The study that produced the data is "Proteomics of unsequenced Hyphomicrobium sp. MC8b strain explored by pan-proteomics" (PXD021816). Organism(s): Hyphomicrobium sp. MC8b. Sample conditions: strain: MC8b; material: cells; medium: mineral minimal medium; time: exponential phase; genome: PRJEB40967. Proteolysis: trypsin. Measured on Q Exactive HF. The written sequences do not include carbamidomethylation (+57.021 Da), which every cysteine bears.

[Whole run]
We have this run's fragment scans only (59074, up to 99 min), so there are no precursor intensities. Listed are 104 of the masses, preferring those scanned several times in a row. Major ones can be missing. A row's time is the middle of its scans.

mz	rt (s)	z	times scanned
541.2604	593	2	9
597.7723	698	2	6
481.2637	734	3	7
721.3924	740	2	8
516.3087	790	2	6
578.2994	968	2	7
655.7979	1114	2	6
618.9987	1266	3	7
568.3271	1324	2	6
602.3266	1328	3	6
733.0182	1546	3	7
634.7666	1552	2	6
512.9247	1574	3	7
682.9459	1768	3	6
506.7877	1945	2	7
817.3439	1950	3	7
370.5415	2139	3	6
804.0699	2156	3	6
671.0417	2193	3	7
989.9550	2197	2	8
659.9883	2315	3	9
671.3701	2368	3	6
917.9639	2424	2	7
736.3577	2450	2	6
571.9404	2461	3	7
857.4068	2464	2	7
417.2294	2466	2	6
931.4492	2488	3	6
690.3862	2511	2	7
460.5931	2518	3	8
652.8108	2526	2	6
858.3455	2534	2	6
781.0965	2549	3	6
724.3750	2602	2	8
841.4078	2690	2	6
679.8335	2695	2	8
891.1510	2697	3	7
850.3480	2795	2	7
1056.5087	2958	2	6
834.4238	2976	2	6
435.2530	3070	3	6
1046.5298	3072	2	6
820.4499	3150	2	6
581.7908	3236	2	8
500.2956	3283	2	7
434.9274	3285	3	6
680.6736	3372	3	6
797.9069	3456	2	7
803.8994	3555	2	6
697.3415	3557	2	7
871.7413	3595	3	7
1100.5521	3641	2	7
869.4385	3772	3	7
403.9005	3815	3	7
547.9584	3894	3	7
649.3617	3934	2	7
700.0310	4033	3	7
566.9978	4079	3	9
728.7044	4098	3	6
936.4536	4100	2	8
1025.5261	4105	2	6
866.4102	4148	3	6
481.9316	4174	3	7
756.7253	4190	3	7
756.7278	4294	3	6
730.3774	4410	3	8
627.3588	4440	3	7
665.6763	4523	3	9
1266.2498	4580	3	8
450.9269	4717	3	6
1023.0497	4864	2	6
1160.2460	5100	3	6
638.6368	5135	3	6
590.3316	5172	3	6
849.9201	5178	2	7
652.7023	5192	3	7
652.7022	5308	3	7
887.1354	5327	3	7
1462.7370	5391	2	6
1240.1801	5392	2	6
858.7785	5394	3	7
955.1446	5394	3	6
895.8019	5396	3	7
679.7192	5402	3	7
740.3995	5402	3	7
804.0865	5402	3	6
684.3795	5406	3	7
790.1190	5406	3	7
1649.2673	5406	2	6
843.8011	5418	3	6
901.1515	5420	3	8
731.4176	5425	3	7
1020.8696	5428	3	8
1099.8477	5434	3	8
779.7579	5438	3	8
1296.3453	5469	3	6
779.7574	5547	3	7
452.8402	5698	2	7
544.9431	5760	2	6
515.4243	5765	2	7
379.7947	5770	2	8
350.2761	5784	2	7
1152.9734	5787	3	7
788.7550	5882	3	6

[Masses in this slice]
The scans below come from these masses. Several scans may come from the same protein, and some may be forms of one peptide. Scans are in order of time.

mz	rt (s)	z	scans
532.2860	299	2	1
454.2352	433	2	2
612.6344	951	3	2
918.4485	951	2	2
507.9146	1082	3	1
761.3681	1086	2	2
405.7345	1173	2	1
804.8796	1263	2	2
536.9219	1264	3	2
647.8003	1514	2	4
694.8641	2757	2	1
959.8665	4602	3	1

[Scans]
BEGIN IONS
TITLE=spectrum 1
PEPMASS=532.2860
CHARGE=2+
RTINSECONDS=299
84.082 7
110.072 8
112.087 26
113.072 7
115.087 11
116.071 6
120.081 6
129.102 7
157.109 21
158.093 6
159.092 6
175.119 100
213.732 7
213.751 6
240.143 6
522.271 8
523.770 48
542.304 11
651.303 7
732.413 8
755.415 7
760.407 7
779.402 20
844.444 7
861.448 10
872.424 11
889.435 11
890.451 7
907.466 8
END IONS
Shortlist:
1) RQKEFAER (0.99)
Protein: Transcription termination/antitermination protein NusA (nusA, N0BCN7, Hyphomicrobium denitrificans)
Marked peaks:
84.082,imm(K-NH3)
112.087,imm(R-NH3)
120.081,imm(F)
157.109,y1-H2O
158.093,y1-NH3
175.119,y1
522.271,y4
523.770,precursor-NH3^2
542.304,b4
651.303,y5
732.413,a6
760.407,b6
779.402,y6
872.424,b7-NH3
890.451,y7-NH3
907.466,y7

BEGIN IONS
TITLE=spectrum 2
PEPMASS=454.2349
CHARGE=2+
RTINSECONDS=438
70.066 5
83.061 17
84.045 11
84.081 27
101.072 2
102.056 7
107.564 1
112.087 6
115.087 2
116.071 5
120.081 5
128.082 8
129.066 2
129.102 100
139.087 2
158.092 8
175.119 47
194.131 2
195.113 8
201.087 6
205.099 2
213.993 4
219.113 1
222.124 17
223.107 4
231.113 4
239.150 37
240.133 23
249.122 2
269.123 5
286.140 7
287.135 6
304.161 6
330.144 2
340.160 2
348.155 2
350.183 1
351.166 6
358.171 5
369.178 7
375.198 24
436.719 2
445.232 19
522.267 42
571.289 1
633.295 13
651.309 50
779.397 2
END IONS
Compared with scan 1, the neutral mass is about 156.10 Da lighter. Shared peaks include scan 1's y1, y4, y5 and y6.
Shortlist:
1) QKEFAER (0.99)
Protein: Transcription termination/antitermination protein NusA (nusA, N0BCN7, Hyphomicrobium denitrificans)
Marked peaks:
84.045,imm(E-H2O)
84.081,imm(K-NH3)
101.072,a1
102.056,imm(E)
112.087,imm(R-NH3)
120.081,imm(F)
158.092,y1-NH3
175.119,y1
201.087,int. AE
219.113,int. FA
239.150,b2-H2O
240.133,b2-NH3
287.135,y2-NH3
304.161,y2
330.144,int. EFA-H2O
348.155,int. EFA
358.171,y3-NH3
369.178,b3-NH3
375.198,y3
445.232,precursor-H2O^2
522.267,y4
633.295,y5-H2O
651.309,y5
779.397,y6

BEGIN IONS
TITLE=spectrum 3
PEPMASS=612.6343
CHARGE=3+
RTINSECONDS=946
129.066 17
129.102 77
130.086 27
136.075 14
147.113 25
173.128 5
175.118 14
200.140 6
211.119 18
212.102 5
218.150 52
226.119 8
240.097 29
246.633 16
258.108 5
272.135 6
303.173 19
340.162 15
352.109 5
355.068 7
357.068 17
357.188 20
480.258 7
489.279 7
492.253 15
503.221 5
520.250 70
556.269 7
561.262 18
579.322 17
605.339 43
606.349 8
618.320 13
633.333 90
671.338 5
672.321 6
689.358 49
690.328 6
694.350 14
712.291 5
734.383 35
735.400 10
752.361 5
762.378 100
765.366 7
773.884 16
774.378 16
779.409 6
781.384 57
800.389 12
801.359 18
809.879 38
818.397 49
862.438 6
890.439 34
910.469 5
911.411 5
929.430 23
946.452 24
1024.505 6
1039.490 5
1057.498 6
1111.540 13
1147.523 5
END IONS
Shortlist:
1) AREYLEQQEAERDAK (0.99)
Protein: Transcription termination/antitermination protein NusA (nusA, N0BCN7, Hyphomicrobium denitrificans)
Marked peaks:
129.102,y1-H2O
130.086,y1-NH3
136.075,imm(Y)
147.113,y1
200.140,y2-H2O
211.119,b2-NH3
218.150,y2
240.097,int. EQ-H2O
258.108,int. EQ
272.135,int. RD
340.162,b3-NH3
357.188,b3
489.279,y4
492.253,a4
503.221,b4-NH3
520.250,b4
605.339,a5
618.320,y5
633.333,b5
671.338,y6-H2O
672.321,y6-NH3
689.358,y6
734.383,a6
752.361,b12^2
762.378,b6
800.389,y7-H2O
809.879,b13^2
818.397,y7
862.438,a7
890.439,b7
929.430,y8-NH3
946.452,y8
1057.498,y9-NH3
1147.523,b9
Likely also present: ISDKSDVAYAR/2 at m/z 612.81, with y1 175.118, y4 480.258, y5 579.322, y6 694.350, y7 781.384, y9 1024.505, y10 1111.540

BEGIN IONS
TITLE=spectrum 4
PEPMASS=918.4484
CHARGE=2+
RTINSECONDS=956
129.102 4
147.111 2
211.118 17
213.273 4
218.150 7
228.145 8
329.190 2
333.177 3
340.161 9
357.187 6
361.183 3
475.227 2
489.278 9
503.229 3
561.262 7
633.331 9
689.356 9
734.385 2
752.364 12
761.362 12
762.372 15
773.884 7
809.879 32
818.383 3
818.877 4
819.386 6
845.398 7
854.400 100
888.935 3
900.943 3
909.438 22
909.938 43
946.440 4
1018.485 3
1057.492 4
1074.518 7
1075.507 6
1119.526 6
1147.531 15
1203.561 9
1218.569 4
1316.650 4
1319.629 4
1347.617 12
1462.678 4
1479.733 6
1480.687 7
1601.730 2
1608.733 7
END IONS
The same neutral mass as scan 3, at another charge and at about the same time. Recurring here: scan 3's b9, b12^2, b13^2, y1, y2, y4, y6 and y8.
Shortlist:
1) AREYLEQQEAERDAK (0.99)
Protein: Transcription termination/antitermination protein NusA (nusA, N0BCN7, Hyphomicrobium denitrificans)
Marked peaks:
129.102,y1-H2O
147.111,y1
211.118,b2-NH3
218.150,y2
228.145,b2
329.190,a3
333.177,y3
340.161,b3-NH3
357.187,b3
489.278,y4
503.229,b4-NH3
633.331,b5
689.356,y6
734.385,a6
752.364,b12^2
762.372,b6
809.879,b13^2
845.398,b14^2
909.438,precursor-H2O^2
909.938,precursor-NH3^2
946.440,y8
1018.485,b8
1057.492,y9-NH3
1074.518,y9
1147.531,b9
1203.561,y10
1218.569,b10
1316.650,y11
1319.629,a11
1347.617,b11
1462.678,y12-NH3
1479.733,y12
1601.730,b13-NH3
1608.733,y13

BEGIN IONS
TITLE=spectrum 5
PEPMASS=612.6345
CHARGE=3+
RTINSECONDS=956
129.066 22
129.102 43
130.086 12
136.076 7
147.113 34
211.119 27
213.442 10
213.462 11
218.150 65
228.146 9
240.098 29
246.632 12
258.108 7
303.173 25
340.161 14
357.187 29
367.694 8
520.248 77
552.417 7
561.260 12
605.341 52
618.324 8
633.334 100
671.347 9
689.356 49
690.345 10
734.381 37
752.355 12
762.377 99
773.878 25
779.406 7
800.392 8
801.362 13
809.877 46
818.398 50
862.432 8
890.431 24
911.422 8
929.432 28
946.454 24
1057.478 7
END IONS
Same neutral mass as scan 4, in a different charge state and at about the same time. The peaks in common include that scan's b5, b6, b12^2, b13^2, y1, y2, y6 and y8.
Shortlist:
1) AREYLEQQEAERDAK (0.99)
Protein: Transcription termination/antitermination protein NusA (nusA, N0BCN7, Hyphomicrobium denitrificans)
Marked peaks:
129.102,y1-H2O
130.086,y1-NH3
136.076,imm(Y)
147.113,y1
211.119,b2-NH3
218.150,y2
228.146,b2
240.098,int. EQ-H2O
258.108,int. EQ
340.161,b3-NH3
357.187,b3
520.248,b4
605.341,a5
618.324,y5
633.334,b5
671.347,y6-H2O
689.356,y6
734.381,a6
752.355,b12^2
762.377,b6
800.392,y7-H2O
801.362,y7-NH3
809.877,b13^2
818.398,y7
890.431,b7
929.432,y8-NH3
946.454,y8
1057.478,y9-NH3

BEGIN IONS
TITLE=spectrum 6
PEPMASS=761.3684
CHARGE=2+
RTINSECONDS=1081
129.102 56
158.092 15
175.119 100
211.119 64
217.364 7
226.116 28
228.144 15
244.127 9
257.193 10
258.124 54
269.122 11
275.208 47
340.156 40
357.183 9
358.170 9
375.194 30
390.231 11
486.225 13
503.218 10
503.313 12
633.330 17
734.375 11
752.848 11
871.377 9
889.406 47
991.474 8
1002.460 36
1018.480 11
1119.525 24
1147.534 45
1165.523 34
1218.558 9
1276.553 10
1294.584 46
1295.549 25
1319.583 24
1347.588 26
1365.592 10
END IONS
Against scan 3, the neutral mass is about 314.16 Da lighter. Shared peaks include that scan's b3, b5 and b9. Moved by the same mass: that scan's y4 to 175.119 (y1 here), y6 to 375.194 (y3 here).
Shortlist:
1) AREYLEQQEAER (0.99)
Protein: Transcription termination/antitermination protein NusA (nusA, N0BCN7, Hyphomicrobium denitrificans)
Marked peaks:
158.092,y1-NH3
175.119,y1
211.119,b2-NH3
228.144,b2
340.156,b3-NH3
357.183,b3
358.170,y3-NH3
375.194,y3
486.225,y4-H2O
503.218,b4-NH3
633.330,b5
752.848,precursor-NH3^2
871.377,y7-H2O
889.406,y7
1002.460,y8
1018.480,b8
1147.534,b9
1165.523,y9
1218.558,b10
1276.553,y10-H2O
1294.584,y10
1347.588,b11

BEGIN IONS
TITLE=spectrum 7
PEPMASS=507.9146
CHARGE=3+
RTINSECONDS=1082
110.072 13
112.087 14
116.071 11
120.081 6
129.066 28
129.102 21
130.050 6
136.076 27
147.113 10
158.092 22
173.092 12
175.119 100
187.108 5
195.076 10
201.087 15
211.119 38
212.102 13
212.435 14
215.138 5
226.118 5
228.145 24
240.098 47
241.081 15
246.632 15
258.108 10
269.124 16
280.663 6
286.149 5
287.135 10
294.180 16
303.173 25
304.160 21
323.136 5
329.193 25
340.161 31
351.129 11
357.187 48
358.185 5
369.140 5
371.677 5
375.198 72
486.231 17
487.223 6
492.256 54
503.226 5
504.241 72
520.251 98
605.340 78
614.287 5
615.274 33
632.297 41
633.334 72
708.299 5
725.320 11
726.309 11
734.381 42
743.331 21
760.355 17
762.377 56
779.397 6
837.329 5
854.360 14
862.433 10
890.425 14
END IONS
Same neutral mass as scan 6, in a different charge state and at about the same time. The peaks in common include scan 6's b2, b3, b5, y1 and y3.
Shortlist:
1) AREYLEQQEAER (0.99)
Protein: Transcription termination/antitermination protein NusA (nusA, N0BCN7, Hyphomicrobium denitrificans)
Marked peaks:
112.087,imm(R-NH3)
136.076,imm(Y)
158.092,y1-NH3
173.092,int. EA-CO
175.119,y1
201.087,int. EA
211.119,b2-NH3
228.145,b2
240.098,int. EQ-H2O
258.108,int. EQ
286.149,y2-H2O
287.135,y2-NH3
304.160,y2
329.193,a3
340.161,b3-NH3
357.187,b3
371.677,y6-H2O^2
375.198,y3
486.231,y4-H2O
492.256,a4
503.226,b4-NH3
504.241,y4
520.251,b4
605.340,a5
614.287,y5-H2O
615.274,y5-NH3
632.297,y5
633.334,b5
734.381,a6
743.331,y6-NH3
760.355,y6
762.377,b6

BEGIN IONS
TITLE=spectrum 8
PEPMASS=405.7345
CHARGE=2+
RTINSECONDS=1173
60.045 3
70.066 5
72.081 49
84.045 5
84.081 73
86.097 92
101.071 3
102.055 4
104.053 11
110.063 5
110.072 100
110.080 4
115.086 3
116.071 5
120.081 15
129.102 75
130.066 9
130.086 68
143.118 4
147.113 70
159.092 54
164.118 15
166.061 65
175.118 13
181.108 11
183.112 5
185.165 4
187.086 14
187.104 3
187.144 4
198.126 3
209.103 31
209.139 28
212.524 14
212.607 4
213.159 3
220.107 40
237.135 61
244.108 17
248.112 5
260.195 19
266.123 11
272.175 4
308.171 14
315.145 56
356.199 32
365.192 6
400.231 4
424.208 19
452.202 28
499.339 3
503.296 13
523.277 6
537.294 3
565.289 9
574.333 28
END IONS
Shortlist:
1) VHAGWIK (0.99)
Protein: Transcription termination/antitermination protein NusA (nusA, N0BCN7, Hyphomicrobium denitrificans)
Marked peaks:
72.081,imm(V)
84.081,imm(K-NH3)
86.097,imm(L/I)
110.072,imm(H)
129.102,y1-H2O
130.086,y1-NH3
147.113,y1
159.092,imm(W)
181.108,int. HA-CO
209.103,int. HA
209.139,a2
237.135,b2
244.108,int. GW
260.195,y2
266.123,int. HAG
308.171,b3
315.145,int. AGW
356.199,y6^2
365.192,b4
452.202,int. HAGW
503.296,y4
574.333,y5

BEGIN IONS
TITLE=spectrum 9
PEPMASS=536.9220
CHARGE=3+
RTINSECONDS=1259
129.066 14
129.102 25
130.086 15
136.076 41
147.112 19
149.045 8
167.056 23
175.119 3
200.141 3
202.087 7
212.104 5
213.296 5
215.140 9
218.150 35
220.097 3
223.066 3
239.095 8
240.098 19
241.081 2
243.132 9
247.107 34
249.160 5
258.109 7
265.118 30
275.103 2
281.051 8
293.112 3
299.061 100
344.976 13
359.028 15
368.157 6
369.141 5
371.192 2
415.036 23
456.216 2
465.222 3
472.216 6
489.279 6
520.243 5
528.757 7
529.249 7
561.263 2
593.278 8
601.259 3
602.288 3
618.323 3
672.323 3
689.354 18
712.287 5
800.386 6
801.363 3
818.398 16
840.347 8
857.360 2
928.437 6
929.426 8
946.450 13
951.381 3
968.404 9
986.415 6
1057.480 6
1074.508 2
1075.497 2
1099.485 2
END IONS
Against scan 3, this peptide measures about 227.14 Da lighter. The peaks in common include that scan's y1, y2, y4, y5, y6, y7 and y8. Shifted by that mass: scan 3's b4 to 293.112 (b2 here).
Shortlist:
1) EYLEQQEAERDAK (0.99)
Protein: Transcription termination/antitermination protein NusA (nusA, N0BCN7, Hyphomicrobium denitrificans)
Marked peaks:
129.102,y1-H2O
130.086,y1-NH3
136.076,imm(Y)
147.112,y1
200.141,y2-H2O
218.150,y2
265.118,a2
275.103,b2-H2O
293.112,b2
371.192,int. LEQ
465.222,y8-NH3^2
472.216,int. AERD
489.279,y4
528.757,y9-H2O^2
529.249,y9-NH3^2
593.278,y10-H2O^2
602.288,y10^2
618.323,y5
672.323,y6-NH3
689.354,y6
800.386,y7-H2O
801.363,y7-NH3
818.398,y7
928.437,y8-H2O
929.426,y8-NH3
946.450,y8
1057.480,y9-NH3
1074.508,y9

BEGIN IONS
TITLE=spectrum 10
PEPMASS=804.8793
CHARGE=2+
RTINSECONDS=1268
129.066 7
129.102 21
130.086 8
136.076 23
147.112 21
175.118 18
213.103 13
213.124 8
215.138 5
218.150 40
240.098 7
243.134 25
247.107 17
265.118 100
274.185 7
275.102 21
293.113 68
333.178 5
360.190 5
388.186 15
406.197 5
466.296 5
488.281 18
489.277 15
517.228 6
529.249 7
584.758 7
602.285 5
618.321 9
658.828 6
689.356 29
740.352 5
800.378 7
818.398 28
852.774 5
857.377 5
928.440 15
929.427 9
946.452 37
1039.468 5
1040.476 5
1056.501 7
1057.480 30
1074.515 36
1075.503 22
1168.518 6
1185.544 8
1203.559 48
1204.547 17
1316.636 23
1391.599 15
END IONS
The same neutral mass as scan 9, in a different charge state and at about the same time. Recurring here: that scan's y2, y4, y5, y6, y7, y8, y9 and y10^2.
Shortlist:
1) EYLEQQEAERDAK (0.99)
Protein: Transcription termination/antitermination protein NusA (nusA, N0BCN7, Hyphomicrobium denitrificans)
Marked peaks:
129.102,y1-H2O
130.086,y1-NH3
136.076,imm(Y)
147.112,y1
215.138,int. LE-CO
218.150,y2
243.134,int. LE
265.118,a2
275.102,b2-H2O
293.113,b2
333.178,y3
388.186,b3-H2O
406.197,b3
489.277,y4
517.228,b4-H2O
529.249,y9-NH3^2
602.285,y10^2
618.321,y5
658.828,y11^2
689.356,y6
740.352,y12^2
818.398,y7
928.440,y8-H2O
929.427,y8-NH3
946.452,y8
1056.501,y9-H2O
1057.480,y9-NH3
1074.515,y9
1185.544,y10-H2O
1203.559,y10
1316.636,y11
1391.599,b11

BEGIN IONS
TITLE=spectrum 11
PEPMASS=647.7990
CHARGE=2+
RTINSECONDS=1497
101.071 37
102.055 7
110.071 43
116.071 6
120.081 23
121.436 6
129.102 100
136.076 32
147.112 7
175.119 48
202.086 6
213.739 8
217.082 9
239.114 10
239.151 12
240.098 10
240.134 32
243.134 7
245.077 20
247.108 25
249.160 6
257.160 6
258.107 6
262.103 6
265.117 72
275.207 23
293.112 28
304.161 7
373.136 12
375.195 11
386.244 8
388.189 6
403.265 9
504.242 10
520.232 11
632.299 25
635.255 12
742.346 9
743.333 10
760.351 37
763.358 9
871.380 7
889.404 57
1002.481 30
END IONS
Against scan 7, this peptide measures about 227.14 Da lighter. Shared peaks include scan 7's y1, y2, y3, y4, y5 and y6. Moved by the same mass: scan 7's b4 to 293.112 (b2 here).
Shortlist:
1) EYLEQQEAER (0.99)
Protein: Transcription termination/antitermination protein NusA (nusA, N0BCN7, Hyphomicrobium denitrificans)
Marked peaks:
101.071,imm(Q)
102.055,a1
136.076,imm(Y)
175.119,y1
240.098,int. EQ-H2O
243.134,int. LE
258.107,int. EQ
265.117,a2
293.112,b2
304.161,y2
375.195,y3
388.189,b3-H2O
504.242,y4
632.299,y5
742.346,y6-H2O
743.333,y6-NH3
760.351,y6
871.380,y7-H2O
889.404,y7
1002.481,y8

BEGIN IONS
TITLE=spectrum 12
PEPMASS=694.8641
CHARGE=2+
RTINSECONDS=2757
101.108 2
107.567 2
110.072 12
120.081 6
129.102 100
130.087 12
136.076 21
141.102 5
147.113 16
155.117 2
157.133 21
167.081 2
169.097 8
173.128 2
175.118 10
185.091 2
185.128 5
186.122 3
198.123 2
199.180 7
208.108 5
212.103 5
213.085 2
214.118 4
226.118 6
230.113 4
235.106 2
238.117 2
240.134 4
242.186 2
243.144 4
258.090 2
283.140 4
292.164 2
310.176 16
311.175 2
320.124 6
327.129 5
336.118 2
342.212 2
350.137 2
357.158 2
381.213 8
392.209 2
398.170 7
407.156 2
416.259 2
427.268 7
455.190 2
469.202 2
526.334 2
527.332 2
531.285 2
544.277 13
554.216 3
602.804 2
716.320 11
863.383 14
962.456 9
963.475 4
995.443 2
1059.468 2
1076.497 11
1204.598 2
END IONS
Shortlist:
1) AIKNVFGDYAYK (0.99)
Marked peaks:
101.108,imm(K)
120.081,imm(F)
129.102,y1-H2O
130.087,y1-NH3
136.076,imm(Y)
147.113,y1
157.133,a2
185.128,b2
186.122,int. NV-CO
214.118,int. NV
235.106,int. YA
242.186,int. IK
243.144,int. KN
292.164,y2-H2O
310.176,y2
320.124,int. FGD
336.118,int. GDY
342.212,int. KNV
350.137,int. DYA
381.213,y3
398.170,int. YAY
407.156,int. GDYA
427.268,b4
526.334,b5
544.277,y4
602.804,y10^2
716.320,y6
863.383,y7
962.456,y8
1059.468,y9-NH3
1076.497,y9
1204.598,y10

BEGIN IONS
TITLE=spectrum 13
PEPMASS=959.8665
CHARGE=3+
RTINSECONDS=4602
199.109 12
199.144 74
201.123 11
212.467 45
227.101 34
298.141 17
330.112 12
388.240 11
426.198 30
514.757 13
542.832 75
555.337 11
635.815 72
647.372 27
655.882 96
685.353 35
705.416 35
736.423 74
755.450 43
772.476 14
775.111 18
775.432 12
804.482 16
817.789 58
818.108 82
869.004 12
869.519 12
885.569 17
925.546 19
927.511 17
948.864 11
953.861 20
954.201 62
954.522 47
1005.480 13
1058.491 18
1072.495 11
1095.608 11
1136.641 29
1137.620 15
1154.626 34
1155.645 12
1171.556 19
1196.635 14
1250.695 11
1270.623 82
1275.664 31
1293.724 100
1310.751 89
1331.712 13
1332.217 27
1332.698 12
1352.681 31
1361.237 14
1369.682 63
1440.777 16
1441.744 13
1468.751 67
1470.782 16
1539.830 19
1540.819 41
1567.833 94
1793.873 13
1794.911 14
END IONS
Shortlist:
1) VVLDEDSNRIEVVVPEAQLSLAIGRR (0.90)
Protein: Transcription termination/antitermination protein NusA (nusA, N0BCN7, Hyphomicrobium denitrificans)
Marked peaks:
199.109,int. PE-CO
199.144,b2
201.123,int. LS
227.101,int. PE
298.141,int. PEA
388.240,y3
426.198,int. PEAQ
514.757,b9^2
542.832,y10^2
555.337,y5-NH3
635.815,b11^2
647.372,y12-NH3^2
655.882,y12^2
685.353,b12^2
705.416,y13^2
755.450,y7-NH3
772.476,y7
804.482,y15^2
869.004,y16^2
885.569,y8
925.546,y17^2
953.861,precursor-H2O^3
954.201,precursor-NH3^3
1095.608,y20-NH3^2
1270.623,b11
1293.724,y12-NH3
1310.751,y12
1331.712,y24-NH3^2
1332.217,y24-NH3^2 isotope
1352.681,b12-NH3
1369.682,b12
1440.777,a13
1468.751,b13
1539.830,a14
1567.833,b14

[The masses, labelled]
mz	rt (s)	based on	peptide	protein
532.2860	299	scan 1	RQKEFAER	nusA
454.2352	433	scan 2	QKEFAER	nusA
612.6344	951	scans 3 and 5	AREYLEQQEAERDAK	nusA
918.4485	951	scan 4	AREYLEQQEAERDAK	nusA
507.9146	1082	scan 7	AREYLEQQEAER	nusA
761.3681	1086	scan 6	AREYLEQQEAER	nusA
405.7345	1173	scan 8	VHAGWIK	nusA
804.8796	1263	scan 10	EYLEQQEAERDAK	nusA
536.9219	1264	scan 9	EYLEQQEAERDAK	nusA
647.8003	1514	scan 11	EYLEQQEAER	nusA
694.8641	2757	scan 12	AIKNVFGDYAYK	-
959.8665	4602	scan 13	VVLDEDSNRIEVVVPEAQLSLAIGRR	nusA

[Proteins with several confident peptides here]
- Scans 1, 2, 3, 4, 5, 6, 7, 8, 9, 10, 11 and 13: 8 peptides of Transcription termination/antitermination protein NusA (nusA, N0BCN7, Hyphomicrobium denitrificans). These scans cover residues 303-328, 355-362, 417-431 and 514-520 of its 543 residues.